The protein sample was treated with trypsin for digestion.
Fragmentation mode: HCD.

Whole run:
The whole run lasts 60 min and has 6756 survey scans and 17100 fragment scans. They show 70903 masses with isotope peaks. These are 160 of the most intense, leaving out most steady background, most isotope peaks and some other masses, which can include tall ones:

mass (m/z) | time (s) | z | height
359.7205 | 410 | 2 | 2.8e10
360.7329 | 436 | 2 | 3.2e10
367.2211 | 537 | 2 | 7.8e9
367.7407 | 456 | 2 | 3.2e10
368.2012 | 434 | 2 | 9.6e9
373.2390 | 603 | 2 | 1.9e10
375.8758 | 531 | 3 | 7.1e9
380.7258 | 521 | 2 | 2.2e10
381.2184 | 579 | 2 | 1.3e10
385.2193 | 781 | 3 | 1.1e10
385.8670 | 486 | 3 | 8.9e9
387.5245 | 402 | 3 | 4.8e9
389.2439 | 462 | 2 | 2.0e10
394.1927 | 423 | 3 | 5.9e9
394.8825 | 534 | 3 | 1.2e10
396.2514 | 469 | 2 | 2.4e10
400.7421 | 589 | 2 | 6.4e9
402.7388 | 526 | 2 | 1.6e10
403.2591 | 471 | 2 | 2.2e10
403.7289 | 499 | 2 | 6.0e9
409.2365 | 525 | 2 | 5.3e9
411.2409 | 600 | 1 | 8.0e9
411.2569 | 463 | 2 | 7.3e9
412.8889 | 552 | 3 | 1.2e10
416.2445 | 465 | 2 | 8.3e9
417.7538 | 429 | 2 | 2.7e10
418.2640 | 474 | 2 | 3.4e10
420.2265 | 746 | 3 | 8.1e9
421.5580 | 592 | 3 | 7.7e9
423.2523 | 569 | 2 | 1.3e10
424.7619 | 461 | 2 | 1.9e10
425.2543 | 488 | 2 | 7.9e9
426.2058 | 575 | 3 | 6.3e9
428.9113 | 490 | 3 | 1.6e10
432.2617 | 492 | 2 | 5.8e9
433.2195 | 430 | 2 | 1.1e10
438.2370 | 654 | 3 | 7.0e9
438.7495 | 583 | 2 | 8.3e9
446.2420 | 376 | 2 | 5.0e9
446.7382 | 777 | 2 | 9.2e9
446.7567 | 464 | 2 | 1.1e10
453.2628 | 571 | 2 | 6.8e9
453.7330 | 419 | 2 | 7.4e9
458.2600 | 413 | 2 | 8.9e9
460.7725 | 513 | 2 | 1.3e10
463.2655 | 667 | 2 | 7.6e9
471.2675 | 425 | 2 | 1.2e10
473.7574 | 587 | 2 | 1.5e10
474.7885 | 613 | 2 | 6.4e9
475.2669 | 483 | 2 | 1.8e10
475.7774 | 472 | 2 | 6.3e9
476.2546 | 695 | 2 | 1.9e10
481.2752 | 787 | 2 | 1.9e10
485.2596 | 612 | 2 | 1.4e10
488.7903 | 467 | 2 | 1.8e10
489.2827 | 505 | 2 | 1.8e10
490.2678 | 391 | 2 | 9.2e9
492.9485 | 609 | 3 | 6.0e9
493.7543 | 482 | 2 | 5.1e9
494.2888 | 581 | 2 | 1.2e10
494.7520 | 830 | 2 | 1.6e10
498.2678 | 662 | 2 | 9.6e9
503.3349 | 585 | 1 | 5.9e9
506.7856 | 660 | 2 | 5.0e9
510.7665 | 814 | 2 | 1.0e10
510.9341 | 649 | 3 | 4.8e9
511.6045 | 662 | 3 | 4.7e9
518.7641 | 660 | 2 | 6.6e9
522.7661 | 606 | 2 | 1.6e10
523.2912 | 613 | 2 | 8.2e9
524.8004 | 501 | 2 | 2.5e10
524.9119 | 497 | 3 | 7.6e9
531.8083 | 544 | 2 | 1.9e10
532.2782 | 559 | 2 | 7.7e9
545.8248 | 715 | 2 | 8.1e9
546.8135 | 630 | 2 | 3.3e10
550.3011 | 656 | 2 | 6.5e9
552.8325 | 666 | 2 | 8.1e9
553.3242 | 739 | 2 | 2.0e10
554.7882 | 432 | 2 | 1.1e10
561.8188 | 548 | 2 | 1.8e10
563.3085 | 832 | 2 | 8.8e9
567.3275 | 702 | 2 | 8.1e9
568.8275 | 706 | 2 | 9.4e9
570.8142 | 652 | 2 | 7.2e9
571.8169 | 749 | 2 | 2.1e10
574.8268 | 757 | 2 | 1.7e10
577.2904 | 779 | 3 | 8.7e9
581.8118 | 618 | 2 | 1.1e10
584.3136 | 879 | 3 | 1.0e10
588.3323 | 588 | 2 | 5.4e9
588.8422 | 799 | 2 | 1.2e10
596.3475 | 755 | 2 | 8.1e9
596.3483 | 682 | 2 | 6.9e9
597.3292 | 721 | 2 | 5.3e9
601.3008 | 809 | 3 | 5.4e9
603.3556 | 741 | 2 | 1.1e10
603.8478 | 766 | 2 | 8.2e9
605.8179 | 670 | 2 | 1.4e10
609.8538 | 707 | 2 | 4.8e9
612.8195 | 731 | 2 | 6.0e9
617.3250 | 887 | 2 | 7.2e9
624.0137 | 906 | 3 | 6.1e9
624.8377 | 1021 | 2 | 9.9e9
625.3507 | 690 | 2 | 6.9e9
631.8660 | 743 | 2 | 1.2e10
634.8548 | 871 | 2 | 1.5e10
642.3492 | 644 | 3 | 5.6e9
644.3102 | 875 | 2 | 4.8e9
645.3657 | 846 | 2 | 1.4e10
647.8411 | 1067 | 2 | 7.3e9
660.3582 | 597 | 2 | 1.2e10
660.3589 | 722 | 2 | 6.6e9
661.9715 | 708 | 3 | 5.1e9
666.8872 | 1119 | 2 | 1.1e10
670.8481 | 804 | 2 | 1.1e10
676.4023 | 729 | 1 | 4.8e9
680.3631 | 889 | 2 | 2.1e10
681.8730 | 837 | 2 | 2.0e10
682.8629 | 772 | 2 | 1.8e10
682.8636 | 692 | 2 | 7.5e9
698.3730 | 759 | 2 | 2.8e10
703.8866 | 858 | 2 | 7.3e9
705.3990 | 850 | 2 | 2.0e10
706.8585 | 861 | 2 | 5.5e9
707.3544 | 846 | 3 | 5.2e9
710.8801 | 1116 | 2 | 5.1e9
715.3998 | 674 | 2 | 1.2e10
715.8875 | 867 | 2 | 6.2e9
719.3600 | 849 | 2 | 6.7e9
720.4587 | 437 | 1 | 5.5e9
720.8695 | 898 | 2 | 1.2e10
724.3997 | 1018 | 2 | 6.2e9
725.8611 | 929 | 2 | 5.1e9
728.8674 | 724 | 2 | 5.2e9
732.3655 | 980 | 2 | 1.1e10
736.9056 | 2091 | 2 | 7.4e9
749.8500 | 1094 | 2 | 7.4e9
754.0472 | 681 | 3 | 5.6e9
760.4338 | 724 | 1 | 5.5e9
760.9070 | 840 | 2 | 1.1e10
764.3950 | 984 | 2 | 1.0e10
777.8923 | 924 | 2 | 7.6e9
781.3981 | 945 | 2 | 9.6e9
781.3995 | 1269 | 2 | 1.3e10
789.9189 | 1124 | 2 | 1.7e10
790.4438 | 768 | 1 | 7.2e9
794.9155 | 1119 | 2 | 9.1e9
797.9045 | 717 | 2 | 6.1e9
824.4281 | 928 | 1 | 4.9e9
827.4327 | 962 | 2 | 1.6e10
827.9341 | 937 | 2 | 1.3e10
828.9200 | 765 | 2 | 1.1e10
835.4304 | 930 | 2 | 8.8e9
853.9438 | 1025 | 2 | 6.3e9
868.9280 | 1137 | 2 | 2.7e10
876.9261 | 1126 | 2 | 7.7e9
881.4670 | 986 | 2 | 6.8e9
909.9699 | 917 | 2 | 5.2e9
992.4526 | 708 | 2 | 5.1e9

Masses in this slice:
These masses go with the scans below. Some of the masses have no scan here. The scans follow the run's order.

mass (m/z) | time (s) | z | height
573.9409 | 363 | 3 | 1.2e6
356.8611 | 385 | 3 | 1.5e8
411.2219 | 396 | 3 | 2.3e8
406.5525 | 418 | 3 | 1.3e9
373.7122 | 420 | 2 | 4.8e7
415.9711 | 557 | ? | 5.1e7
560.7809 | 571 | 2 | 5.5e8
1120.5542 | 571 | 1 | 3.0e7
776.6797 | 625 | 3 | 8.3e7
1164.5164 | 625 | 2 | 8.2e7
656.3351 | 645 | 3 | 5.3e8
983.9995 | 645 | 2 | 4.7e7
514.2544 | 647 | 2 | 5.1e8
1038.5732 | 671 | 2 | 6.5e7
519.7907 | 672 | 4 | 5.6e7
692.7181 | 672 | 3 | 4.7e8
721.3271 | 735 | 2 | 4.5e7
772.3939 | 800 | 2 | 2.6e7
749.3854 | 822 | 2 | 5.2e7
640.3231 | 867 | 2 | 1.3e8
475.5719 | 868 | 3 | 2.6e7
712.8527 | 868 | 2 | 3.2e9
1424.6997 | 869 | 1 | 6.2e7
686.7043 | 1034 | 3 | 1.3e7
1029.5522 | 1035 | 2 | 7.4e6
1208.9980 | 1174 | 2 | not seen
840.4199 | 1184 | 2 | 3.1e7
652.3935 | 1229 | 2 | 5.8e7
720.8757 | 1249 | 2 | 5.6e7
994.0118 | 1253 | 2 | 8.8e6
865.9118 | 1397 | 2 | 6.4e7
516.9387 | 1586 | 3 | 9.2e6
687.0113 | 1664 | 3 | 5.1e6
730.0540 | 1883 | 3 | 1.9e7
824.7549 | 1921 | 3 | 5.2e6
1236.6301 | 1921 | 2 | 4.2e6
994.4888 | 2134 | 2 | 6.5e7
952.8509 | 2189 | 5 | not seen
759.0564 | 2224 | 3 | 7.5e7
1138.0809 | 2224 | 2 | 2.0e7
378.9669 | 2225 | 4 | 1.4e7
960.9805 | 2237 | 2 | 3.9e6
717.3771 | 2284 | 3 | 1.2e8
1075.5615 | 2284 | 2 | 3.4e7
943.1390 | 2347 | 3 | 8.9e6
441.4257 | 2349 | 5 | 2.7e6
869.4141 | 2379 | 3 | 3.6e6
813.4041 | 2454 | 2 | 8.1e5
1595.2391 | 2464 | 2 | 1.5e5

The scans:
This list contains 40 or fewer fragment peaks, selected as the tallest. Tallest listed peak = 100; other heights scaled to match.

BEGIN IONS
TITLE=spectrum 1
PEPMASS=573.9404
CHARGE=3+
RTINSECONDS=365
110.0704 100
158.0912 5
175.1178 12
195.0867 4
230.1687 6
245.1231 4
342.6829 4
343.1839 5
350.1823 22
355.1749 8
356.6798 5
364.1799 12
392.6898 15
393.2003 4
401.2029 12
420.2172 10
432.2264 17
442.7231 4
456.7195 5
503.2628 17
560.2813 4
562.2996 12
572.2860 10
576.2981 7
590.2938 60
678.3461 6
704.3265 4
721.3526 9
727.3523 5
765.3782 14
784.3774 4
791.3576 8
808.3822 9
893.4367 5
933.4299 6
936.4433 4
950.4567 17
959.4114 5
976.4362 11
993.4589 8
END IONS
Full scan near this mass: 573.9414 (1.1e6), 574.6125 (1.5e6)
Interpreted peaks: 175.1178 [y1], 420.2172 [y4], 721.3526 [y7], 808.3822 [y8], 936.4433 [y9], 993.4589 [y10], 432.2264 [b2], 503.2628 [b3], 590.2938 [b4], 727.3523 [b5], 364.1799 [b5^2+], 784.3774 [b6], 392.6898 [b6^2+], 456.7195 [b7^2+], 158.0912 [y1-NH3], 245.1231 [y2-NH3], 704.3265 [y7-NH3], 791.3576 [y8-NH3], 976.4362 [y10-NH3], 572.2860 [b4-H2O], 355.1749 [b5-H2O^2+], 562.2996 [a4], 195.0867 [internal-HG], 110.0704 [immonium H], 230.1687 [intact tag]
Candidate peptides: {"(tmt)-SDASHGQSGSR(cit)SASR": "probable, 90%"}

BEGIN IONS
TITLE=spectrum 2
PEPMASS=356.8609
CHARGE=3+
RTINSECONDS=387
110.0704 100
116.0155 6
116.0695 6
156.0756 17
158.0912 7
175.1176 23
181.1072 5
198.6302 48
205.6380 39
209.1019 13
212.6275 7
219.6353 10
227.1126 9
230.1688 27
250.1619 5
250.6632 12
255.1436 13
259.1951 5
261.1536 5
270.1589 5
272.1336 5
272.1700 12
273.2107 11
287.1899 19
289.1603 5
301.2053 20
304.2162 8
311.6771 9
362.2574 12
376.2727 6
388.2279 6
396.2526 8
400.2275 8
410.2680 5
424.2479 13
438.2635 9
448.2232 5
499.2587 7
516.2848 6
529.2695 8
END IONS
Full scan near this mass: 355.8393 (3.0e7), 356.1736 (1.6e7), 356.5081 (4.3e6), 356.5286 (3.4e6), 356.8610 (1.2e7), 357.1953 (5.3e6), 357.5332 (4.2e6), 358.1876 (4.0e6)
Interpreted peaks: 175.1176 [y1], 289.1603 [y2], 388.2279 [y3], 516.2848 [y4], 287.1899 [b1], 424.2479 [b2], 212.6275 [b2^2+], 158.0912 [y1-NH3], 272.1336 [y2-NH3], 499.2587 [y4-NH3], 259.1951 [a1], 396.2526 [a2], 110.0704 [immonium H], 230.1688 [intact tag]
Candidate peptides: {"(tmt)-GHEQVNR": "confident, 99%"}

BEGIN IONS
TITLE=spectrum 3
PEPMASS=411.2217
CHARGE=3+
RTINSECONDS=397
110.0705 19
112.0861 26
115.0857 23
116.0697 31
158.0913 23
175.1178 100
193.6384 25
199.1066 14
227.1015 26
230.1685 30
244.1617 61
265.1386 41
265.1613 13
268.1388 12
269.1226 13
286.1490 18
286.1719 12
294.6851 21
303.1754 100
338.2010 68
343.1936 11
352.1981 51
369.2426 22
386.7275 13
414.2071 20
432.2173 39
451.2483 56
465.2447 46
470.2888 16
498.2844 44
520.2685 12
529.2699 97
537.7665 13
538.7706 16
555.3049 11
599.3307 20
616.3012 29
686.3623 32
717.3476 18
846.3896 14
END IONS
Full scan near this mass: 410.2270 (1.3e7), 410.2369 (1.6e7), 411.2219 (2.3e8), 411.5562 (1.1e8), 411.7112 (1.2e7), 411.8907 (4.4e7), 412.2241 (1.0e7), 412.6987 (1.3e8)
Interpreted peaks: 175.1178 [y1], 303.1754 [y2], 432.2173 [y3], 529.2699 [y4], 265.1386 [y4^2+], 616.3012 [y5], 717.3476 [y6], 846.3896 [y7], 193.6384 [b1^2+], 352.1981 [b4^2+], 465.2447 [b6^2+], 158.0913 [y1-NH3], 286.1490 [y2-NH3], 414.2071 [y3-H2O], 498.2844 [b2-NH3], 599.3307 [b3-NH3], 686.3623 [b4-NH3], 343.1936 [b4-H2O^2+], 520.2685 [b7-H2O^2+], 199.1066 [internal-PE-CO], 227.1015 [internal-PE], 112.0861 [immonium R-NH3], 230.1685 [intact tag]
Candidate peptides: {"(tmt)-RETSPEQR": "confident, 99%"}

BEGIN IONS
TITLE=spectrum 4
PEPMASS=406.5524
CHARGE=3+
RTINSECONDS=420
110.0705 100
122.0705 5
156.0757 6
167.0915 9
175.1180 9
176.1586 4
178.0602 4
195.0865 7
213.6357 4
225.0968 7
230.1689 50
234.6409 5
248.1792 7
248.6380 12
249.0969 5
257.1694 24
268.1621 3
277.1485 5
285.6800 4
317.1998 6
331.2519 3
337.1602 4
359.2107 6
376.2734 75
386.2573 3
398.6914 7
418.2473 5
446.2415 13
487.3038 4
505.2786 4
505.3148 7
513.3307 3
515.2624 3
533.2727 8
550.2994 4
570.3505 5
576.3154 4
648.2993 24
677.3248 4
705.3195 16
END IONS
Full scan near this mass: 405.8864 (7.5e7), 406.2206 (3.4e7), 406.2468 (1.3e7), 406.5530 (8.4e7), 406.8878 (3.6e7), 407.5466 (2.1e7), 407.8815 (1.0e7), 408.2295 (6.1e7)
Interpreted peaks: 376.2734 [y1], 513.3307 [y2], 257.1694 [y2^2+], 570.3505 [y3], 285.6800 [y3^2+], 317.1998 [b1], 446.2415 [b2], 533.2727 [b3], 648.2993 [b4], 705.3195 [b5], 515.2624 [b3-H2O], 418.2473 [a2], 505.2786 [a3], 677.3248 [a5], 167.0915 [internal-GH-CO], 195.0865 [internal-GH], 110.0705 [immonium H], 230.1689 [intact tag]
Candidate peptides: {"(tmt)-SESDGHK(tmt)": "confident, 99%"}

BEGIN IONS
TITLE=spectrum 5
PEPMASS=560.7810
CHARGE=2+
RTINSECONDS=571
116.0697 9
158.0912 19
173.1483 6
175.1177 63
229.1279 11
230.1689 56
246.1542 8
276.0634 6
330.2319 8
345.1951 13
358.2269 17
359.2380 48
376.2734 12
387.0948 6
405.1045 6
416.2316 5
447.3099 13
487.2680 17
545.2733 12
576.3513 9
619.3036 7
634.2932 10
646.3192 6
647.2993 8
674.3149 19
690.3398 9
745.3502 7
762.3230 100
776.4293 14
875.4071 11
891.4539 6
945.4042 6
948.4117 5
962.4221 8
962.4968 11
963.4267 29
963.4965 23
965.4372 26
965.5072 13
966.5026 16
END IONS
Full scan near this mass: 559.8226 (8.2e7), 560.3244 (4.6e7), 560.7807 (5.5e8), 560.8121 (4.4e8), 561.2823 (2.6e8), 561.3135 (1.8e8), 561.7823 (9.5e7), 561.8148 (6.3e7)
Interpreted peaks: 175.1177 [y1], 246.1542 [y2], 359.2380 [y3], 634.2932 [y5], 358.2269 [b1], 487.2680 [b2], 647.2993 [b3], 762.3230 [b4], 875.4071 [b5], 158.0912 [y1-NH3], 229.1279 [y2-NH3], 330.2319 [a1], 619.3036 [a3], 276.0634 [internal-C(cam)D], 387.0948 [internal-EC(cam)D-H2O], 405.1045 [internal-EC(cam)D], 230.1689 [intact tag]
Candidate peptides: {"(tmt)-QEC(cam)DIAR": "confident, 99%"}

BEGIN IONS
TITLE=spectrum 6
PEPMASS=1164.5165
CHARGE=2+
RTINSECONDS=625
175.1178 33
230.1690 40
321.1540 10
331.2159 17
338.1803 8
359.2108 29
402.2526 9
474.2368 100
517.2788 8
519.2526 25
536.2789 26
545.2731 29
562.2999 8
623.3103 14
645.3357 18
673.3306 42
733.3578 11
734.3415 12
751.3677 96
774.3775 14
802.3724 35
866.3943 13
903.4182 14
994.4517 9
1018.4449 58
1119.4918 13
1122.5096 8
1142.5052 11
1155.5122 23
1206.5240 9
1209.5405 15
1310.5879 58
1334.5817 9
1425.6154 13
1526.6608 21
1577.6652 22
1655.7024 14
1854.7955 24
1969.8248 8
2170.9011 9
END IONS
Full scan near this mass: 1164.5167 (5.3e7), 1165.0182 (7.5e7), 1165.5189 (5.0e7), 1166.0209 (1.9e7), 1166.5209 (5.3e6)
Interpreted peaks: 175.1178 [y1], 338.1803 [y2], 536.2789 [y4], 623.3103 [y5], 751.3677 [y6], 866.3943 [y7], 994.4517 [y8], 1122.5096 [y9], 1209.5405 [y10], 1310.5879 [y11], 1425.6154 [y12], 1526.6608 [y13], 1655.7024 [y14], 1854.7955 [y16], 1969.8248 [y17], 359.2108 [b1], 474.2368 [b2], 545.2731 [b3], 673.3306 [b4], 802.3724 [b5], 903.4182 [b6], 1018.4449 [b7], 1119.4918 [b8], 1206.5240 [b9], 1334.5817 [b10], 1577.6652 [b12], 321.1540 [y2-NH3], 519.2526 [y4-NH3], 733.3578 [y6-H2O], 734.3415 [y6-NH3], 331.2159 [a1], 517.2788 [a3], 645.3357 [a4], 774.3775 [a5], 1155.5122 [p-H2O^2+], 230.1690 [intact tag]
Candidate peptides: {"(tmt)-EDAQETDTSQQDQSPTYR": "confident, 99%"}

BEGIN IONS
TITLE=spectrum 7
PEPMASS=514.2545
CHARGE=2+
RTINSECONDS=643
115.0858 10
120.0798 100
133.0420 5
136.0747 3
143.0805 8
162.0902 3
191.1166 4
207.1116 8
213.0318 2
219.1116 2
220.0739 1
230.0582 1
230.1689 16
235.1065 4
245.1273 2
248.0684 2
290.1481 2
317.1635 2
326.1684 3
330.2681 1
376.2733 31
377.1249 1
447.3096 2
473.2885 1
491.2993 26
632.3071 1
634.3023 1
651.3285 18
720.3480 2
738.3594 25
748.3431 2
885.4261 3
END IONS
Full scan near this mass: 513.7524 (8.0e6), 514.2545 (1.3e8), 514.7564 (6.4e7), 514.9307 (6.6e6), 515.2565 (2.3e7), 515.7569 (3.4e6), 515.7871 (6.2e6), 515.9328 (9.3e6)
Interpreted peaks: 376.2733 [y1], 491.2993 [y2], 651.3285 [y3], 738.3594 [y4], 885.4261 [y5], 143.0805 [b2], 290.1481 [b3], 473.2885 [y2-H2O], 634.3023 [y3-NH3], 720.3480 [y4-H2O], 115.0858 [a2], 191.1166 [internal-AF-CO], 207.1116 [internal-FS-CO], 219.1116 [internal-AF], 220.0739 [internal-SC(cam)-CO], 230.0582 [internal-SC(cam)-H2O], 235.1065 [internal-FS], 248.0684 [internal-SC(cam)], 120.0798 [immonium F], 133.0420 [immonium C(cam)], 230.1689 [intact tag]
Candidate peptides: {"AAFSC(cam)DK(tmt)": "confident, 99%"}

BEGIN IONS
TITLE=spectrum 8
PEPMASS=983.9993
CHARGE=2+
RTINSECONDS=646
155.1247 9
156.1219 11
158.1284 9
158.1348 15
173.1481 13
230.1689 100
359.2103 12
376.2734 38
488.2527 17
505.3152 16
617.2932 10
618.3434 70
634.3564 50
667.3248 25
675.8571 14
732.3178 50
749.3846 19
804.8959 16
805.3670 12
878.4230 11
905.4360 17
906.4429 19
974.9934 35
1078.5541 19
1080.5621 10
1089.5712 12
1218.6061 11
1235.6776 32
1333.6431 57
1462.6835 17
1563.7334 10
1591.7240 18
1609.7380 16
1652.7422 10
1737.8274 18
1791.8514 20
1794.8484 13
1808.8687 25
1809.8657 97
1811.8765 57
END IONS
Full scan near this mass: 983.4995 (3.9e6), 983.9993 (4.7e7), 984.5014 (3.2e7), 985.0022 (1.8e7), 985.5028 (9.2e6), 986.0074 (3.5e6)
Interpreted peaks: 376.2734 [y1], 505.3152 [y2], 634.3564 [y3], 749.3846 [y4], 878.4230 [y5], 1235.6776 [y6], 618.3434 [y6^2+], 675.8571 [y7^2+], 804.8959 [y9^2+], 359.2103 [b1], 488.2527 [b2], 617.2932 [b3], 732.3178 [b4], 1089.5712 [b5], 1218.6061 [b6], 1333.6431 [b7], 667.3248 [b7^2+], 1462.6835 [b8], 1591.7240 [b9], 1563.7334 [a9], 974.9934 [p-H2O^2+], 230.1689 [intact tag]
Candidate peptides: {"(tmt)-EEEDK(tmt)EDEEK(tmt)": "confident, 99%"}

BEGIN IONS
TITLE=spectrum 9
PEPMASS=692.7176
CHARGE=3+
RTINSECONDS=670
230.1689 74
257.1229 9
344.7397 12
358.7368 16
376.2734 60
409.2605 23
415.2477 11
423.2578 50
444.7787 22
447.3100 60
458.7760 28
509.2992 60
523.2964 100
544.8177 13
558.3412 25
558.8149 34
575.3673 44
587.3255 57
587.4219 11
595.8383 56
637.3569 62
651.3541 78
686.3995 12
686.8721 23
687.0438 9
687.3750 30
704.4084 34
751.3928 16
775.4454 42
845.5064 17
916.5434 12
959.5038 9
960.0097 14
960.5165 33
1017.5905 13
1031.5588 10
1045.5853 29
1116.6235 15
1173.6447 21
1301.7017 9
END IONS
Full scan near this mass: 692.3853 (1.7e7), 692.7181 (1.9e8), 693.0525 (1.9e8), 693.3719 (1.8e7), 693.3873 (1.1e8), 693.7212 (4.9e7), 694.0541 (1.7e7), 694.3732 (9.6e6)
Interpreted peaks: 376.2734 [y1], 447.3100 [y2], 575.3673 [y3], 704.4084 [y4], 775.4454 [y5], 960.5165 [y7], 1031.5588 [y8], 587.4219 [b1], 358.7368 [b2^2+], 845.5064 [b3], 423.2578 [b3^2+], 916.5434 [b4], 458.7760 [b4^2+], 1045.5853 [b5], 523.2964 [b5^2+], 1116.6235 [b6], 558.8149 [b6^2+], 1173.6447 [b7], 587.3255 [b7^2+], 1301.7017 [b8], 651.3541 [b8^2+], 686.8721 [b9^2+], 751.3928 [b10^2+], 558.3412 [y3-NH3], 686.3995 [y4-H2O], 1017.5905 [a5], 687.0438 [p-NH3^3+], 257.1229 [internal-AGQ], 230.1689 [intact tag], 687.3750 [b9^2+ M+1]
Candidate peptides: {"(tmt)-K(tmt)EEAEAGQAEQAK(tmt)": "confident, 99%"}

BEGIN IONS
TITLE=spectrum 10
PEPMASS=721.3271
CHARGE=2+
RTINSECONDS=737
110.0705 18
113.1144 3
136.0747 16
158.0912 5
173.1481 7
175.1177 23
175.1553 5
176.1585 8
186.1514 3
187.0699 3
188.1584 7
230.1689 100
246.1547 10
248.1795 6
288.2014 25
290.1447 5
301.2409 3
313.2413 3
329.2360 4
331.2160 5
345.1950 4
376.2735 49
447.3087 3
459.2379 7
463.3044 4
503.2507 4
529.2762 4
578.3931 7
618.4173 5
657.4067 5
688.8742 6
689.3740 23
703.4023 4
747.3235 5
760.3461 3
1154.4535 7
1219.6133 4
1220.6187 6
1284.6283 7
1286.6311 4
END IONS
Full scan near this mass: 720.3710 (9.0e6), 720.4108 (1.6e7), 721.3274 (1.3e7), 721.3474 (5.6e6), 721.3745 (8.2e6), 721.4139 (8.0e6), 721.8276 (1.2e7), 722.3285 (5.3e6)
Interpreted peaks: 175.1177 [y1], 288.2014 [y2], 459.2379 [b2], 747.3235 [b4], 1154.4535 [b7], 158.0912 [y1-NH3], 136.0747 [immonium Y], 230.1689 [intact tag]
Candidate peptides: {"(tmt)-NDQC(cam)YEDIR": "confident, 98%"}

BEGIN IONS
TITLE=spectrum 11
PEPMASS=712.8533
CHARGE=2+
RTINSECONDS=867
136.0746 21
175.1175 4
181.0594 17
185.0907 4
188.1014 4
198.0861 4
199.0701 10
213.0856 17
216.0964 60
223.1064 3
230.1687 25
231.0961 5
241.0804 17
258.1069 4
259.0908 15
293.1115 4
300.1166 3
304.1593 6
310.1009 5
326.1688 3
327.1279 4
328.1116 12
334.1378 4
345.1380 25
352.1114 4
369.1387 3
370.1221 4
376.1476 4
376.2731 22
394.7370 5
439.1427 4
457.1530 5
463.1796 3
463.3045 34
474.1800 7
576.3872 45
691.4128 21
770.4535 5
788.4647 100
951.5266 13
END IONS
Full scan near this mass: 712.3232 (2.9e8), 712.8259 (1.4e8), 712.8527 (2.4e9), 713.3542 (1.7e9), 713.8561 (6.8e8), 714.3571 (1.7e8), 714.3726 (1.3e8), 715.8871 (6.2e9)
Interpreted peaks: 376.2731 [y1], 463.3045 [y2], 576.3872 [y3], 691.4128 [y4], 788.4647 [y5], 394.7370 [y5^2+], 951.5266 [y6], 216.0964 [b2], 345.1380 [b3], 474.1800 [b4], 770.4535 [y5-H2O], 198.0861 [b2-H2O], 199.0701 [b2-NH3], 327.1279 [b3-H2O], 328.1116 [b3-NH3], 457.1530 [b4-NH3], 188.1014 [a2], 185.0907 [internal-PD-CO], 213.0856 [internal-PD], 231.0961 [internal-EE-CO], 241.0804 [internal-EE-H2O], 258.1069 [internal-QE], 259.0908 [internal-EE], 293.1115 [internal-EY], 326.1688 [internal-PDL], 376.1476 [internal-YPD], 136.0746 [immonium Y], 230.1687 [intact tag]
Candidate peptides: {"SQEEYPDLSK(tmt)": "confident, 99%"}

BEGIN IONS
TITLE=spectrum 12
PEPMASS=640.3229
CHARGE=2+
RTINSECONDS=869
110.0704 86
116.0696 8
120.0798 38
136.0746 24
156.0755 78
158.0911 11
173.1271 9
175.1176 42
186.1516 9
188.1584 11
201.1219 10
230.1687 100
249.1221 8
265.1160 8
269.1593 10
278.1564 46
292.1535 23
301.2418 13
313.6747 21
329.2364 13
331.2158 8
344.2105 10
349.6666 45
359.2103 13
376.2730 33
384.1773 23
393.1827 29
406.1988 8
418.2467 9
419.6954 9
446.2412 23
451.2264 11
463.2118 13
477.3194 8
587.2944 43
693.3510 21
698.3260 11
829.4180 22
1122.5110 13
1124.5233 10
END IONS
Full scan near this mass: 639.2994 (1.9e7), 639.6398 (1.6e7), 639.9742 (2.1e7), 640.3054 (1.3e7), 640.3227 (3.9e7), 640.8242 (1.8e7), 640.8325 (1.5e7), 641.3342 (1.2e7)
Interpreted peaks: 175.1176 [y1], 451.2264 [y3], 693.3510 [y5], 344.2105 [b1], 587.2944 [b3], 829.4180 [b5], 158.0911 [y1-NH3], 120.0798 [immonium F], 230.1687 [intact tag]
Candidate peptides: {"(tmt)-NQDLEFER": "confident, 98%"}

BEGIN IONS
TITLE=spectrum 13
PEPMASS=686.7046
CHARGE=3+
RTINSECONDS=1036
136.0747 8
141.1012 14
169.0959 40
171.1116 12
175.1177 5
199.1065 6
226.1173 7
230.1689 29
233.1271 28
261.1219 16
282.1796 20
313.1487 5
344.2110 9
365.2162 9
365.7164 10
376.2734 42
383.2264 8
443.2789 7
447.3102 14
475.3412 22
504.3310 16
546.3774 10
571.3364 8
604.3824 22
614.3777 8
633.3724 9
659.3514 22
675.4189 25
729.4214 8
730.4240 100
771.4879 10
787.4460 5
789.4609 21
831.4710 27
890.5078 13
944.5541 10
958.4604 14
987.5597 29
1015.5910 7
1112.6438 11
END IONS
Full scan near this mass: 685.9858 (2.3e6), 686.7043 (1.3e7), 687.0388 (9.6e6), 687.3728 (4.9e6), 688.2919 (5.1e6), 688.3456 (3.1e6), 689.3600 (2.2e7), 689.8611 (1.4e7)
Interpreted peaks: 376.2734 [y1], 447.3102 [y2], 546.3774 [y3], 771.4879 [y5], 987.5597 [y7], 659.3514 [b5], 958.4604 [b8], 230.1689 [intact tag]
Candidate peptides: {"(tmt)-VGASDPSDITDPQVAK(tmt)": "probable, 90%"}

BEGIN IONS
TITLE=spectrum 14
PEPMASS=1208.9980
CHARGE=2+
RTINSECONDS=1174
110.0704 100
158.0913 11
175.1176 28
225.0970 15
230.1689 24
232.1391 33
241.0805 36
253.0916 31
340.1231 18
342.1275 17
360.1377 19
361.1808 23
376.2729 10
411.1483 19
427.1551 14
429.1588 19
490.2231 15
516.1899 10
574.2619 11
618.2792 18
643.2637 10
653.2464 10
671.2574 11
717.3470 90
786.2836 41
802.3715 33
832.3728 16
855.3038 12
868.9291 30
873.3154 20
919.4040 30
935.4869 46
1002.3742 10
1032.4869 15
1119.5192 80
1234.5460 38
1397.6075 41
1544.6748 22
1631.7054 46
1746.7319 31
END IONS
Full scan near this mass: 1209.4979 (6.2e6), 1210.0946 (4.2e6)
Interpreted peaks: 175.1176 [y1], 232.1391 [y2], 361.1808 [y3], 490.2231 [y4], 618.2792 [y5], 717.3470 [y6], 832.3728 [y7], 919.4040 [y8], 1032.4869 [y9], 1119.5192 [y10], 1234.5460 [y11], 1397.6075 [y12], 1544.6748 [y13], 1631.7054 [y14], 1746.7319 [y15], 360.1377 [b3], 671.2574 [b6], 786.2836 [b7], 873.3154 [b8], 158.0913 [y1-NH3], 241.0805 [b2-H2O], 342.1275 [b3-H2O], 429.1588 [b4-H2O], 516.1899 [b5-H2O], 653.2464 [b6-H2O], 855.3038 [b8-H2O], 1002.3742 [b9-H2O], 643.2637 [a6], 225.0970 [internal-SH], 253.0916 [internal-HD], 340.1231 [internal-SHD], 427.1551 [internal-SSHD], 110.0704 [immonium H]
Candidate peptides: {"(ac)-SETSSHDSFYDSLSDVQEEGR": "confident, 99%"}

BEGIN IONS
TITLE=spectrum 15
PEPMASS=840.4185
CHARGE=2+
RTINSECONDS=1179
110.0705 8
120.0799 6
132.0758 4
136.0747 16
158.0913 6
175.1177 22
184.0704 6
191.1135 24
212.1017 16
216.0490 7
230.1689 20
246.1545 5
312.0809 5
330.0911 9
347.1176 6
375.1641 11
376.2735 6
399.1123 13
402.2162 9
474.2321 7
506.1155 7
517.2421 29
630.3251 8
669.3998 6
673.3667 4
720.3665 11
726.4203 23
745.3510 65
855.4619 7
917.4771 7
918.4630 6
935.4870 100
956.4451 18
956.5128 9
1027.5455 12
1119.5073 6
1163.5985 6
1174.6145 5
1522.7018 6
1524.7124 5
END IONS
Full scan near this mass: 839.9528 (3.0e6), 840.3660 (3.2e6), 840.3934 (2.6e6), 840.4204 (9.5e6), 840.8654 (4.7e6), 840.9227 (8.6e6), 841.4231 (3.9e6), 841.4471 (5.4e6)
Interpreted peaks: 175.1177 [y1], 935.4870 [y8], 1163.5985 [y10], 402.2162 [b2], 517.2421 [b3], 630.3251 [b4], 745.3510 [b5], 956.4451 [b7], 1119.5073 [b8], 158.0913 [y1-NH3], 917.4771 [y8-H2O], 918.4630 [y8-NH3], 212.1017 [internal-PN], 375.1641 [internal-PNY], 474.2321 [internal-PNYV], 136.0747 [immonium Y], 230.1689 [intact tag]
Candidate peptides: {"(tmt)-GDDLDPNYVLSSR": "confident, 99%"}

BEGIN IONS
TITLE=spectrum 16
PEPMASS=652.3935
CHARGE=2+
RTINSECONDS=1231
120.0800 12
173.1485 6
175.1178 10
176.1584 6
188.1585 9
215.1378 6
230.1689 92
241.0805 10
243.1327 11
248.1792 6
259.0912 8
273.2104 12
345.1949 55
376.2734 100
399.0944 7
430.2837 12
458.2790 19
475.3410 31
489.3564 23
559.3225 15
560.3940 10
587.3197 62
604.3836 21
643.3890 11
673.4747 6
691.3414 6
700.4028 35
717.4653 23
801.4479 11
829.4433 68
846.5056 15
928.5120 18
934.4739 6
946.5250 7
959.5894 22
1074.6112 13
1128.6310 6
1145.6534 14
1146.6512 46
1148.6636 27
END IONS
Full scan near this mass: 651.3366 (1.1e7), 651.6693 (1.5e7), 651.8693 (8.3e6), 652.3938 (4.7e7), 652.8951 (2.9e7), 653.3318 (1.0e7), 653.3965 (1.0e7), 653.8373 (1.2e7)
Interpreted peaks: 376.2734 [y1], 475.3410 [y2], 604.3836 [y3], 717.4653 [y4], 846.5056 [y5], 959.5894 [y6], 345.1949 [b1], 458.2790 [b2], 587.3197 [b3], 700.4028 [b4], 829.4433 [b5], 928.5120 [b6], 430.2837 [a2], 559.3225 [a3], 801.4479 [a5], 643.3890 [p-H2O^2+], 215.1378 [internal-LE-CO], 243.1327 [internal-LE], 230.1689 [intact tag]
Candidate peptides: {"(tmt)-DLELEVK(tmt)": "confident, 99%"}

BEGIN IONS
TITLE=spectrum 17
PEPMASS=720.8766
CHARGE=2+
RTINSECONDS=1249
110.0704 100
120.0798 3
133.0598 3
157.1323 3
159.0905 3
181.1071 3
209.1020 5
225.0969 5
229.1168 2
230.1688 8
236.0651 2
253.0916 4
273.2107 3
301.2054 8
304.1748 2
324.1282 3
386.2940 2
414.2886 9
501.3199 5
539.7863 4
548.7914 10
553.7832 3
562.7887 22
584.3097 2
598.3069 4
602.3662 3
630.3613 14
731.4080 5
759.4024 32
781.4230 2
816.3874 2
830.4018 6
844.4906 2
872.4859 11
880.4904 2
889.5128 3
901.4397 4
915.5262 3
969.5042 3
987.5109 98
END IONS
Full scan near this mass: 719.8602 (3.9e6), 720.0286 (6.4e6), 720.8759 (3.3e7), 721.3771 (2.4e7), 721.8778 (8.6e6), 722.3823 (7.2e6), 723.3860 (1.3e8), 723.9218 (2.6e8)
Interpreted peaks: 133.0598 [y1], 301.2054 [b1], 414.2886 [b2], 501.3199 [b3], 630.3613 [b4], 759.4024 [b5], 872.4859 [b6], 987.5109 [b7], 562.7887 [b8^2+], 598.3069 [b9^2+], 229.1168 [y2-NH3], 969.5042 [b7-H2O], 553.7832 [b8-H2O^2+], 273.2107 [a1], 386.2940 [a2], 602.3662 [a4], 731.4080 [a5], 844.4906 [a6], 181.1071 [internal-HA-CO], 209.1020 [internal-HA], 225.0969 [internal-DH-CO], 253.0916 [internal-DH], 324.1282 [internal-DHA], 110.0704 [immonium H], 230.1688 [intact tag]
Candidate peptides: {"(tmt)-AISEELDHALN": "confident, 99%"}

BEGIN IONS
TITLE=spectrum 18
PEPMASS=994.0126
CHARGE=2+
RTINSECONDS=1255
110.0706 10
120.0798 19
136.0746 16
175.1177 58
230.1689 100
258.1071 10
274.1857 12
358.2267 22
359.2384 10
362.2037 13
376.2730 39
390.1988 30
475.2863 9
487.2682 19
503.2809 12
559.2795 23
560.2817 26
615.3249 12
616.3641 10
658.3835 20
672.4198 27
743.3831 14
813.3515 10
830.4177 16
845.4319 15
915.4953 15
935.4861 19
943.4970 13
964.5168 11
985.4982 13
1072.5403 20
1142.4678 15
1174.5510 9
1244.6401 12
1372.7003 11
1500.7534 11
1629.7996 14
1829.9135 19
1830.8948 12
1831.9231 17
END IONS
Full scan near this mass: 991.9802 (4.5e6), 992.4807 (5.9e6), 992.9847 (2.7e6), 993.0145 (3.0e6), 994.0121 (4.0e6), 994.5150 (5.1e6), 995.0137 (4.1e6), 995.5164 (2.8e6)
Interpreted peaks: 175.1177 [y1], 359.2384 [y3], 658.3835 [y6], 1244.6401 [y11], 1372.7003 [y12], 1500.7534 [y13], 1629.7996 [y14], 358.2267 [b1], 487.2682 [b2], 615.3249 [b3], 743.3831 [b4], 830.4177 [b5], 943.4970 [b6], 1072.5403 [b7], 985.4982 [p-NH3^2+], 230.1689 [intact tag]
Candidate peptides: {"(tmt)-QEQQSLEQEGLEALR": "confident, 99%"}

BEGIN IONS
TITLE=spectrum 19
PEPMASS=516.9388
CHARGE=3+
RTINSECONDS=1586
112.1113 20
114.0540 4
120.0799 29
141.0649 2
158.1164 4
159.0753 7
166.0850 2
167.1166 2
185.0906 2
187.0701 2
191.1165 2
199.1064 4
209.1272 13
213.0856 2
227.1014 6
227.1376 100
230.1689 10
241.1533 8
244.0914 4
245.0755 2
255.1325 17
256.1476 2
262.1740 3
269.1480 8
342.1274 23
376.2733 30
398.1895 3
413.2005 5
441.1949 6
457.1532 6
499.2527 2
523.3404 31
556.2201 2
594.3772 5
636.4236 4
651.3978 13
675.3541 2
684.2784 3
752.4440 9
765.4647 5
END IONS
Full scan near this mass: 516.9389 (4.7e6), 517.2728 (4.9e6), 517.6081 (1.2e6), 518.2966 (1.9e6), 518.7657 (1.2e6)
Interpreted peaks: 376.2733 [y1], 523.3404 [y2], 262.1740 [y2^2+], 594.3772 [y3], 651.3978 [y4], 752.4440 [y5], 244.0914 [b3], 684.2784 [b7], 342.1274 [internal-DPE], 441.1949 [internal-PEDV], 457.1532 [internal-DPED], 120.0799 [immonium F], 230.1689 [intact tag]
Candidate peptides: {"GADPEDVITGAFK(tmt)": "confident, 99%"}

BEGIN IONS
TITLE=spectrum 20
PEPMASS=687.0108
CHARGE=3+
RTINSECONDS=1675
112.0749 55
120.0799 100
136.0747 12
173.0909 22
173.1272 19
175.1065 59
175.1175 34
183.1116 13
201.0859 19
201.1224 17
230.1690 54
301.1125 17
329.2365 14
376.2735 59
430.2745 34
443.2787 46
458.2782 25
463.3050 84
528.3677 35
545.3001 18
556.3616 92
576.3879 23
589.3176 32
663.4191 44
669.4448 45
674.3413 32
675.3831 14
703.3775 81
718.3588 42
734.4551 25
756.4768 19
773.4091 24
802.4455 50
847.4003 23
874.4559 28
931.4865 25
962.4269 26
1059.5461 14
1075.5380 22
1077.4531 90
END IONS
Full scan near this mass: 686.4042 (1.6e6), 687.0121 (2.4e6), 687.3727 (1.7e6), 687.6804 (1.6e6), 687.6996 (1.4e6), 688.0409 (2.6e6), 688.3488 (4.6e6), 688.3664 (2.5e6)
Interpreted peaks: 376.2735 [y1], 463.3050 [y2], 576.3879 [y3], 663.4191 [y4], 734.4551 [y5], 329.2365 [b1], 458.2782 [b2], 589.3176 [b3], 718.3588 [b4], 847.4003 [b5], 962.4269 [b6], 1077.4531 [b7], 120.0799 [immonium F], 230.1690 [intact tag]
Candidate peptides: {"(tmt)-VEMEEDDFTASLSK(tmt)": "confident, 99%"}

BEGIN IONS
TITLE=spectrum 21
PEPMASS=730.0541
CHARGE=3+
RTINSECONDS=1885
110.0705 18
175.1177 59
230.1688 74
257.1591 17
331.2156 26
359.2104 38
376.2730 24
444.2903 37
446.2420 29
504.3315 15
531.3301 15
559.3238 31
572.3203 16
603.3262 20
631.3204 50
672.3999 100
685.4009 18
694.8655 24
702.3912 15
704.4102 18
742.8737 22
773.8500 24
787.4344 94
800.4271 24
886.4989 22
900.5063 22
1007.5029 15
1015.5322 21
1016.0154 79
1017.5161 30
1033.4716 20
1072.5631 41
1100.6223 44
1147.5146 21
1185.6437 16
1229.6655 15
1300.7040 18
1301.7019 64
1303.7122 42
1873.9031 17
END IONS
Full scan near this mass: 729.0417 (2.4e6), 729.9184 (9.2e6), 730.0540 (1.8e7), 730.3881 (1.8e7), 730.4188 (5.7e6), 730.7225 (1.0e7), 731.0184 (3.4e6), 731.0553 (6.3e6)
Interpreted peaks: 376.2730 [y1], 504.3315 [y2], 704.4102 [y4], 694.8655 [y10^2+], 359.2104 [b1], 572.3203 [b3], 685.4009 [b4], 800.4271 [b5], 742.8737 [b11^2+], 331.2156 [a1], 230.1688 [intact tag]
Candidate peptides: {"(tmt)-ENVLDRAEQAEAEQK(tmt)": "confident, 99%"}

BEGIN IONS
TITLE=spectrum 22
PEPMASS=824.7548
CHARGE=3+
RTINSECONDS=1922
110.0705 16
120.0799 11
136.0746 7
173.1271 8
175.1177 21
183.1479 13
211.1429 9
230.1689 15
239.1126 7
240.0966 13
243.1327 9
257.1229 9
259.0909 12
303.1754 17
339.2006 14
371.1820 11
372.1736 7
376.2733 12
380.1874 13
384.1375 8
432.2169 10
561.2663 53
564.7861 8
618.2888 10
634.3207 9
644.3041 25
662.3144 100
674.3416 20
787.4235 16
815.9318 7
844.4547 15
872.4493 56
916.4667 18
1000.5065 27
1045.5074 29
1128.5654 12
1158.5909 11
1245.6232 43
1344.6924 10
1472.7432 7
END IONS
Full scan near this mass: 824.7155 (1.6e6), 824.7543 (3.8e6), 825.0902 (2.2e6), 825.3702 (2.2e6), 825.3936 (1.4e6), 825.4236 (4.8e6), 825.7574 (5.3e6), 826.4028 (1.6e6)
Interpreted peaks: 175.1177 [y1], 303.1754 [y2], 432.2169 [y3], 674.3416 [y5], 787.4235 [y6], 916.4667 [y7], 1045.5074 [y8], 1158.5909 [y9], 1245.6232 [y10], 1344.6924 [y11], 1472.7432 [y12], 561.2663 [b3], 662.3144 [b4], 872.4493 [b6], 1000.5065 [b7], 1128.5654 [b8], 644.3041 [b4-H2O], 634.3207 [a4], 844.4547 [a6], 183.1479 [internal-PL-CO], 211.1429 [internal-PL], 243.1327 [internal-IE], 257.1229 [internal-QQ], 259.0909 [internal-EE], 339.2006 [internal-PLQ], 372.1736 [internal-IEE], 230.1689 [intact tag]
Candidate peptides: {"(tmt)-ESDTPLQQVSIEEILEEQR": "confident, 99%"}

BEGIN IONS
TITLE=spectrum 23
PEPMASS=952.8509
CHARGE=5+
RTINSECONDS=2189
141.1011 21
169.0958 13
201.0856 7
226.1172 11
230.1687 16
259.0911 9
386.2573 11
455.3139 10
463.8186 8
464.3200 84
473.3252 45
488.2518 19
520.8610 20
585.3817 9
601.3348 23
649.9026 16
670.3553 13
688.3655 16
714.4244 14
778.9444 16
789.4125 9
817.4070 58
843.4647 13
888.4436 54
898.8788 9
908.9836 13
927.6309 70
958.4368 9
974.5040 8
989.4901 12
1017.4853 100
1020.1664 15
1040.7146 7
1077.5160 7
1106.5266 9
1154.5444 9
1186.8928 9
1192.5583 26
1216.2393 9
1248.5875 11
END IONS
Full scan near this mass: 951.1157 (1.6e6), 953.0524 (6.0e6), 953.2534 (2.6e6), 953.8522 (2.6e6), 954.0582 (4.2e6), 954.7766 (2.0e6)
Interpreted peaks: 473.3252 [y2], 927.6309 [y4], 464.3200 [y4^2+], 1040.7146 [y5], 520.8610 [y5^2+], 585.3817 [y6^2+], 649.9026 [y7^2+], 714.4244 [y8^2+], 778.9444 [y9^2+], 843.4647 [y10^2+], 908.9836 [y11^2+], 974.5040 [y12^2+], 1020.1664 [y22^3+], 1077.5160 [y24^3+], 1106.5266 [y25^3+], 1154.5444 [y27^3+], 1192.5583 [y29^3+], 1216.2393 [y30^3+], 1248.5875 [y31^3+], 488.2518 [b2], 601.3348 [b3], 688.3655 [b4], 817.4070 [b5], 888.4436 [b6], 1017.4853 [b7], 958.4368 [b18^2+], 455.3139 [y2-H2O], 670.3553 [b4-H2O], 789.4125 [a5], 989.4901 [a7], 141.1011 [internal-PA-CO], 169.0958 [internal-PA], 201.0856 [internal-EA], 226.1172 [internal-PAG], 259.0911 [internal-EE], 230.1687 [intact tag]
Candidate peptides: {"(tmt)-EEISEAEPAGGGSSGDGRPPEESTQEMMEEEEEIPK(tmt)PK(tmt)": "confident, 99%"}

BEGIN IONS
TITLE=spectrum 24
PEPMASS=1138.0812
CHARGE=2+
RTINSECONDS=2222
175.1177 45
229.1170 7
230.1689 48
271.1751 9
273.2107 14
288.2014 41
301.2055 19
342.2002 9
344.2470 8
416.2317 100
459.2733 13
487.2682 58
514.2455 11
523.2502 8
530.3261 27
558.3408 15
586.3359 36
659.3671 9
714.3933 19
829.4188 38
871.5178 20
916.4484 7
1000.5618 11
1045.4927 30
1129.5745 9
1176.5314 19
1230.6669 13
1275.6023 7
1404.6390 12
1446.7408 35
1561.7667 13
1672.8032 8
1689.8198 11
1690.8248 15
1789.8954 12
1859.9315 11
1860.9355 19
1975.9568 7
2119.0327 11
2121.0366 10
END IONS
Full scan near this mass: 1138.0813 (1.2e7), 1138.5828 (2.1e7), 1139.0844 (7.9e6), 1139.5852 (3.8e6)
Interpreted peaks: 175.1177 [y1], 288.2014 [y2], 530.3261 [y4], 659.3671 [y5], 871.5178 [y7], 1000.5618 [y8], 1230.6669 [y10], 1446.7408 [y12], 1561.7667 [y13], 1689.8198 [y14], 1859.9315 [y16], 301.2055 [b1], 416.2317 [b2], 487.2682 [b3], 586.3359 [b4], 714.3933 [b5], 829.4188 [b6], 916.4484 [b7], 1045.4927 [b8], 1176.5314 [b9], 1275.6023 [b10], 1404.6390 [b11], 271.1751 [y2-NH3], 1672.8032 [y14-NH3], 273.2107 [a1], 459.2733 [a3], 558.3408 [a4], 1129.5745 [p-NH3^2+], 229.1170 [internal-VE], 342.2002 [internal-VEL], 230.1689 [intact tag], 1690.8248 [y14 M+1], 1860.9355 [y16 M+1]
Candidate peptides: {"(tmt)-ADAVQDSEMVELVELEIR": "confident, 99%"}

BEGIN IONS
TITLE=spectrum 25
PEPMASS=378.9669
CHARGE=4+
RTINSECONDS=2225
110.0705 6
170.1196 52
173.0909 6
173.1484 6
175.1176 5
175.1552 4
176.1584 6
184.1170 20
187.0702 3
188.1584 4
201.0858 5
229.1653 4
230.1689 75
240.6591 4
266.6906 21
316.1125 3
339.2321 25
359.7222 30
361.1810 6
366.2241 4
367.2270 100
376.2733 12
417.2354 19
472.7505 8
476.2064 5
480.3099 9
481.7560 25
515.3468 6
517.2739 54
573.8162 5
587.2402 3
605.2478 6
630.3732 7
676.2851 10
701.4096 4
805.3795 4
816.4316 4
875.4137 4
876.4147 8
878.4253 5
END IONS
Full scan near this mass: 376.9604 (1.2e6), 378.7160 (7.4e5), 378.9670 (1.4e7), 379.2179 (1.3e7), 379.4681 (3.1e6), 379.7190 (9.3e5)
Interpreted peaks: 376.2733 [y1], 266.6906 [y2^2+], 359.7222 [y4^2+], 417.2354 [y5^2+], 481.7560 [y6^2+], 517.2739 [y7^2+], 573.8162 [y8^2+], 367.2270 [b1], 184.1170 [b1^2+], 480.3099 [b2], 240.6591 [b2^2+], 515.3468 [y2-NH3], 630.3732 [y3-NH3], 701.4096 [y4-NH3], 816.4316 [y5-NH3], 472.7505 [y6-H2O^2+], 339.2321 [a1], 173.0909 [internal-AE-CO], 187.0702 [internal-DA], 201.0858 [internal-AE], 316.1125 [internal-AED], 110.0705 [immonium H], 230.1689 [intact tag]
Candidate peptides: {"(tmt)-HIAEDADRK(tmt)": "confident, 99%"}

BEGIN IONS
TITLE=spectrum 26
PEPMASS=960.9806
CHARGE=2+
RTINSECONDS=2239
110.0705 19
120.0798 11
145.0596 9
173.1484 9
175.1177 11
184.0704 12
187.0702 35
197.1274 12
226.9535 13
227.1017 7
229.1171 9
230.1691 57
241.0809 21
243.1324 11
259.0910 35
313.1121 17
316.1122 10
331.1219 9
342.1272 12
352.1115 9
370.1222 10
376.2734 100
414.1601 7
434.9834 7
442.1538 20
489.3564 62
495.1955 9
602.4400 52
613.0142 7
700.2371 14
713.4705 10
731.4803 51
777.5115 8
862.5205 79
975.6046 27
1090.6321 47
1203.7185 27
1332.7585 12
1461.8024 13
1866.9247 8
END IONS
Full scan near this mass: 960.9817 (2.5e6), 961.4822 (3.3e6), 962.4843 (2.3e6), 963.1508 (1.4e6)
Interpreted peaks: 376.2734 [y1], 489.3564 [y2], 602.4400 [y3], 731.4803 [y4], 862.5205 [y5], 975.6046 [y6], 1090.6321 [y7], 1203.7185 [y8], 1332.7585 [y9], 1461.8024 [y10], 145.0596 [b2], 331.1219 [b4], 713.4705 [y4-H2O], 184.0704 [b3-H2O], 313.1121 [b4-H2O], 442.1538 [b5-H2O], 700.2371 [b7-H2O], 187.0702 [internal-GE], 229.1171 [internal-ID], 241.0809 [internal-EE-H2O], 243.1324 [internal-EI], 259.0910 [internal-EE], 316.1122 [internal-GEE], 230.1691 [intact tag]
Candidate peptides: {"GSGEEEEIDIMELLK(tmt)": "confident, 99%"}

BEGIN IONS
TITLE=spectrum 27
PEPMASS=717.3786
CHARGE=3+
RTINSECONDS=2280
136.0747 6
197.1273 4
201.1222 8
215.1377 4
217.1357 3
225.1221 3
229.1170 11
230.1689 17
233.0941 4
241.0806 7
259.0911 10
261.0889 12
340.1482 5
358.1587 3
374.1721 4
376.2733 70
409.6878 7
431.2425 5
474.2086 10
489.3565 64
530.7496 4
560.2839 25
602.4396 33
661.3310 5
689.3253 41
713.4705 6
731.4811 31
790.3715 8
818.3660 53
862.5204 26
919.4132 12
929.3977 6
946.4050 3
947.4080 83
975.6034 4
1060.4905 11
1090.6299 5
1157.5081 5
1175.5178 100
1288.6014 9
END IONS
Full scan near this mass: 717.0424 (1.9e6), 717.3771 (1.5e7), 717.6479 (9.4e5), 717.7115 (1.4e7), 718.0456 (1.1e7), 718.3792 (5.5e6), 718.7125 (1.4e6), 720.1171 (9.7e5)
Compared with scan 26, this peptide measures about 229.17 Da heavier. Shared peaks include scan 26's y1, y2, y3, y4, y5, y6 and y7. Shifted by that mass: that scan's b4 to 560.2839.
Interpreted peaks: 376.2733 [y1], 489.3565 [y2], 602.4396 [y3], 731.4811 [y4], 862.5204 [y5], 975.6034 [y6], 1090.6299 [y7], 431.2425 [b3], 560.2839 [b4], 689.3253 [b5], 818.3660 [b6], 947.4080 [b7], 1060.4905 [b8], 1175.5178 [b9], 1288.6014 [b10], 713.4705 [y4-H2O], 929.3977 [b7-H2O], 1157.5081 [b9-H2O], 661.3310 [a5], 790.3715 [a6], 919.4132 [a7], 201.1222 [internal-ID-CO], 229.1170 [internal-ID], 233.0941 [internal-ME-CO], 241.0806 [internal-EE-H2O], 259.0911 [internal-EE], 261.0889 [internal-ME], 340.1482 [internal-EID-H2O], 358.1587 [internal-EID], 374.1721 [internal-IME], 230.1689 [intact tag]
Candidate peptides: {"(tmt)-GSGEEEEIDIMELLK(tmt)": "confident, 99%"}

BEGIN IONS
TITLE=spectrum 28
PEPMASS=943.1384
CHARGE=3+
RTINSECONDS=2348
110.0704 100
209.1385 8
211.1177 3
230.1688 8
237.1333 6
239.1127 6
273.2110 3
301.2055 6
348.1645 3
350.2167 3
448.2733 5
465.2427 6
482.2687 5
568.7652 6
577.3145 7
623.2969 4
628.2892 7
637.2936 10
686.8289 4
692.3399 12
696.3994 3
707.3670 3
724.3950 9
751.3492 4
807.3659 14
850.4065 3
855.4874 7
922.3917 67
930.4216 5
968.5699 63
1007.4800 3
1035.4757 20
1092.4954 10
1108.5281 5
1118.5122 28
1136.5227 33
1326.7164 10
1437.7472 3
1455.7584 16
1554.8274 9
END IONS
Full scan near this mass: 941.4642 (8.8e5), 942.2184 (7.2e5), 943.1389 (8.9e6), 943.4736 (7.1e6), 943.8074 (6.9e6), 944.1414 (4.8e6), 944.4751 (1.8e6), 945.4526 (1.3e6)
Interpreted peaks: 968.5699 [y8], 1326.7164 [y12], 1455.7584 [y13], 1554.8274 [y14], 301.2055 [b1], 448.2733 [b2], 577.3145 [b3], 692.3399 [b4], 807.3659 [b5], 922.3917 [b6], 1035.4757 [b7], 1136.5227 [b8], 637.2936 [b9^2+], 686.8289 [b10^2+], 751.3492 [b11^2+], 930.4216 [b15^2+], 1437.7472 [y13-H2O], 1118.5122 [b8-H2O], 628.2892 [b9-H2O^2+], 273.2110 [a1], 1007.4800 [a7], 1108.5281 [a8], 209.1385 [internal-HV-CO], 211.1177 [internal-TH-CO], 237.1333 [internal-HV], 239.1127 [internal-TH], 482.2687 [internal-DPIR], 724.3950 [internal-PIRDIE], 110.0704 [immonium H], 230.1688 [intact tag]
Candidate peptides: {"(tmt)-AFEDDDITHVEGSVDPIRDIEII": "confident, 99%"}

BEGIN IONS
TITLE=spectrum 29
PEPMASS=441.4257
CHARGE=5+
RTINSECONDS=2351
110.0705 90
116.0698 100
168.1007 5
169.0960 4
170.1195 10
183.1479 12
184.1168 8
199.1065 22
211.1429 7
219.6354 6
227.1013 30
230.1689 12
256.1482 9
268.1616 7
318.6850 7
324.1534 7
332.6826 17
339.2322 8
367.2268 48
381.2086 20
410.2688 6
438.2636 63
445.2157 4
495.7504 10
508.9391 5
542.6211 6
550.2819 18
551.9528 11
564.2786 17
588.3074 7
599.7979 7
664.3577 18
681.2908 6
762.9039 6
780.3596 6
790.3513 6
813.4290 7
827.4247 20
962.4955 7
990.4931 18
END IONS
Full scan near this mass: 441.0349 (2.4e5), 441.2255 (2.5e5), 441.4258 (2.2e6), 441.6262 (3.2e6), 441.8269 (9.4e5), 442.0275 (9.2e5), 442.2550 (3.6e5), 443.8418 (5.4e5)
Interpreted peaks: 116.0698 [y1], 367.2268 [b1], 184.1168 [b1^2+], 438.2636 [b2], 219.6354 [b2^2+], 268.1616 [b3^2+], 664.3577 [b4], 332.6826 [b4^2+], 381.2086 [b5^2+], 762.9039 [b11^2+], 508.9391 [b11^3+], 827.4247 [b12^2+], 551.9528 [b12^3+], 227.1013 [y2-H2O], 324.1534 [y3-H2O], 339.2322 [a1], 410.2688 [a2], 169.0960 [internal-AP], 183.1479 [internal-PI-CO], 211.1429 [internal-PI], 110.0705 [immonium H], 230.1689 [intact tag]
Candidate peptides: {"(tmt)-HAPEPIVHREEEHAPEP": "possible, 50%", "(tmt)-HAPEPLVHREEEHAPEP": "possible, 50%"}
Leucine and isoleucine cannot be told apart here.

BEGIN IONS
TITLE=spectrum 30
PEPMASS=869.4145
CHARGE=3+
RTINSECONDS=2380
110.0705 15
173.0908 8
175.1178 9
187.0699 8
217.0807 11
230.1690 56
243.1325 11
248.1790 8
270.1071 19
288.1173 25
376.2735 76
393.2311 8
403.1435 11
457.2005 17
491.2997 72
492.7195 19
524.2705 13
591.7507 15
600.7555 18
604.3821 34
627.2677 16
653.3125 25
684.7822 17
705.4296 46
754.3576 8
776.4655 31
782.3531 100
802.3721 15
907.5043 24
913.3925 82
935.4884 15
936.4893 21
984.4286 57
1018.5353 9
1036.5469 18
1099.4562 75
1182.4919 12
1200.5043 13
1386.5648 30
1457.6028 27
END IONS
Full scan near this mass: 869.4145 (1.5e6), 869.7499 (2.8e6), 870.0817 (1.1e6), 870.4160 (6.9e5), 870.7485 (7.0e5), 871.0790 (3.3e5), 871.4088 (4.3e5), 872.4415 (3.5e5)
Interpreted peaks: 376.2735 [y1], 491.2997 [y2], 604.3821 [y3], 705.4296 [y4], 776.4655 [y5], 907.5043 [y6], 1036.5469 [y7], 393.2311 [b1], 524.2705 [b2], 653.3125 [b3], 782.3531 [b4], 913.3925 [b5], 984.4286 [b6], 1099.4562 [b7], 1200.5043 [b8], 1386.5648 [b10], 1457.6028 [b11], 1018.5353 [y7-H2O], 1182.4919 [b8-H2O], 754.3576 [a4], 173.0908 [internal-TA], 187.0699 [internal-AD], 217.0807 [internal-DT], 243.1325 [internal-IE], 270.1071 [internal-ADT-H2O], 288.1173 [internal-ADT], 403.1435 [internal-DTAD], 230.1690 [intact tag]
Candidate peptides: {"(tmt)-YMEEMADTADAIEMATLDK(tmt)": "confident, 99%"}

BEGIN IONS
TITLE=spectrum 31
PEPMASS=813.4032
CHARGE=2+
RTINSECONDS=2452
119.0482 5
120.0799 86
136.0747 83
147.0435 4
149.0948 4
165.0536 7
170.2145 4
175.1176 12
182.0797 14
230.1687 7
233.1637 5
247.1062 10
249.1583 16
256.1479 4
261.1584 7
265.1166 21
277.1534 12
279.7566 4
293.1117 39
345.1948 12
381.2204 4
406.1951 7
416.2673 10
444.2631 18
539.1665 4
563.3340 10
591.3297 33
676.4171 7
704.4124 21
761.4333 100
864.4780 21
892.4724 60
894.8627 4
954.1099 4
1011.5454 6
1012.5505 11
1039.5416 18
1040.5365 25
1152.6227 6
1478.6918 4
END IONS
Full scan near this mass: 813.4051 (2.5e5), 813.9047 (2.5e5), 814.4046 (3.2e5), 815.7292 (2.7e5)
Interpreted peaks: 182.0797 [y1], 345.1948 [b1], 444.2631 [b2], 591.3297 [b3], 704.4124 [b4], 761.4333 [b5], 892.4724 [b6], 1039.5416 [b7], 1152.6227 [b8], 293.1117 [y2-H2O], 416.2673 [a2], 563.3340 [a3], 676.4171 [a4], 864.4780 [a6], 1011.5454 [a7], 233.1637 [internal-FL-CO], 249.1583 [internal-LY-CO], 261.1584 [internal-FL], 277.1534 [internal-LY], 406.1951 [internal-LYE], 120.0799 [immonium F], 136.0747 [immonium Y], 230.1687 [intact tag]
Candidate peptides: {"(tmt)-DVFLGMFLYEY": "confident, 99%"}

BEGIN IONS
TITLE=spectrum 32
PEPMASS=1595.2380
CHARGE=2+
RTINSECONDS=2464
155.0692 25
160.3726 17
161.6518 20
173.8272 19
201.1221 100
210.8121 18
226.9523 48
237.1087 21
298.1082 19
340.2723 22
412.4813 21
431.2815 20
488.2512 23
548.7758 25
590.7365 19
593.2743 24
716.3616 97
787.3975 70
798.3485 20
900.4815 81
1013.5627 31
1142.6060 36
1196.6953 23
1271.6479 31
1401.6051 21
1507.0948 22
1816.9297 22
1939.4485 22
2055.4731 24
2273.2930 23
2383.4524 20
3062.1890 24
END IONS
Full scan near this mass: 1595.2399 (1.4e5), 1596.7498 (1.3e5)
Interpreted peaks: 488.2512 [b2], 716.3616 [b4], 787.3975 [b5], 900.4815 [b6], 1013.5627 [b7], 1142.6060 [b8], 1271.6479 [b9], 201.1221 [y2-CH4SO]
Candidate peptides: {"(tmt)-EELDAIIEEVDEDGSGTIDFEEFLVM(ox)": "probable, 90%"}

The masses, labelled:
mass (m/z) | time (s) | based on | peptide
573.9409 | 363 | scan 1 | (tmt)-SDASHGQSGSR(cit)SASR
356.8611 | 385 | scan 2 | (tmt)-GHEQVNR
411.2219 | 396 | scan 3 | (tmt)-RETSPEQR
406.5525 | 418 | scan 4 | (tmt)-SESDGHK(tmt)
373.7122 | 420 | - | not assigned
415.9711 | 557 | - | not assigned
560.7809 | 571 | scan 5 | (tmt)-QEC(cam)DIAR
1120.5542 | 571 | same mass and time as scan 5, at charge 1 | (tmt)-QEC(cam)DIAR
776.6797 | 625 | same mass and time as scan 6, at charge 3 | (tmt)-EDAQETDTSQQDQSPTYR
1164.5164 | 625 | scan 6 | (tmt)-EDAQETDTSQQDQSPTYR
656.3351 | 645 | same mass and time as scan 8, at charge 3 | (tmt)-EEEDK(tmt)EDEEK(tmt)
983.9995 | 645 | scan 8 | (tmt)-EEEDK(tmt)EDEEK(tmt)
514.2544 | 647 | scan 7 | AAFSC(cam)DK(tmt)
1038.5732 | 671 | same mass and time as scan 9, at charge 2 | (tmt)-K(tmt)EEAEAGQAEQAK(tmt)
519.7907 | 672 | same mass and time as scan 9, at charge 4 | (tmt)-K(tmt)EEAEAGQAEQAK(tmt)
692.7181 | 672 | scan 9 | (tmt)-K(tmt)EEAEAGQAEQAK(tmt)
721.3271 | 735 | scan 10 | (tmt)-NDQC(cam)YEDIR
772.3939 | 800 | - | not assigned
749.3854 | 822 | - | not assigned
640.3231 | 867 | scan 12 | (tmt)-NQDLEFER
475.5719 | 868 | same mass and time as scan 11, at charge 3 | SQEEYPDLSK(tmt)
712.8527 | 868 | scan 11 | SQEEYPDLSK(tmt)
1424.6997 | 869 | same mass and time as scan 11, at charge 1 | SQEEYPDLSK(tmt)
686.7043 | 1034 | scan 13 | (tmt)-VGASDPSDITDPQVAK(tmt)
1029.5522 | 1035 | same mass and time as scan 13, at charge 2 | (tmt)-VGASDPSDITDPQVAK(tmt)
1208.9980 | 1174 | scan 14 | (ac)-SETSSHDSFYDSLSDVQEEGR
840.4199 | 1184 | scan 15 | (tmt)-GDDLDPNYVLSSR
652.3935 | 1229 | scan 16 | (tmt)-DLELEVK(tmt)
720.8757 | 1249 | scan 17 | (tmt)-AISEELDHALN
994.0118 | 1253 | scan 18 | (tmt)-QEQQSLEQEGLEALR
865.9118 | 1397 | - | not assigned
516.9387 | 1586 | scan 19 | GADPEDVITGAFK(tmt)
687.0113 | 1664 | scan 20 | (tmt)-VEMEEDDFTASLSK(tmt)
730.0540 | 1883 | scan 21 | (tmt)-ENVLDRAEQAEAEQK(tmt)
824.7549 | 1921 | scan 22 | (tmt)-ESDTPLQQVSIEEILEEQR
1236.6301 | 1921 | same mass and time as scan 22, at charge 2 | (tmt)-ESDTPLQQVSIEEILEEQR
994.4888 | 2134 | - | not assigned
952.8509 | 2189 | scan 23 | (tmt)-EEISEAEPAGGGSSGDGRPPEESTQEMMEEEEEIPK(tmt)PK(tmt)
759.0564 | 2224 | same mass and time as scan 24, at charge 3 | (tmt)-ADAVQDSEMVELVELEIR
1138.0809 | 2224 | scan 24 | (tmt)-ADAVQDSEMVELVELEIR
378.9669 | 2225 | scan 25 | (tmt)-HIAEDADRK(tmt)
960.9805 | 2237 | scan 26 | GSGEEEEIDIMELLK(tmt)
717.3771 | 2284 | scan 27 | (tmt)-GSGEEEEIDIMELLK(tmt)
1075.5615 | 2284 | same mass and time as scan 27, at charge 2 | (tmt)-GSGEEEEIDIMELLK(tmt)
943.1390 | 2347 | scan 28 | (tmt)-AFEDDDITHVEGSVDPIRDIEII
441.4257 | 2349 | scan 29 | (tmt)-HAPEPIVHREEEHAPEP (I or L uncertain)
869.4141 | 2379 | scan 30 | (tmt)-YMEEMADTADAIEMATLDK(tmt)
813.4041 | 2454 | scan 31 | (tmt)-DVFLGMFLYEY
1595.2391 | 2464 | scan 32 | (tmt)-EELDAIIEEVDEDGSGTIDFEEFLVM(ox)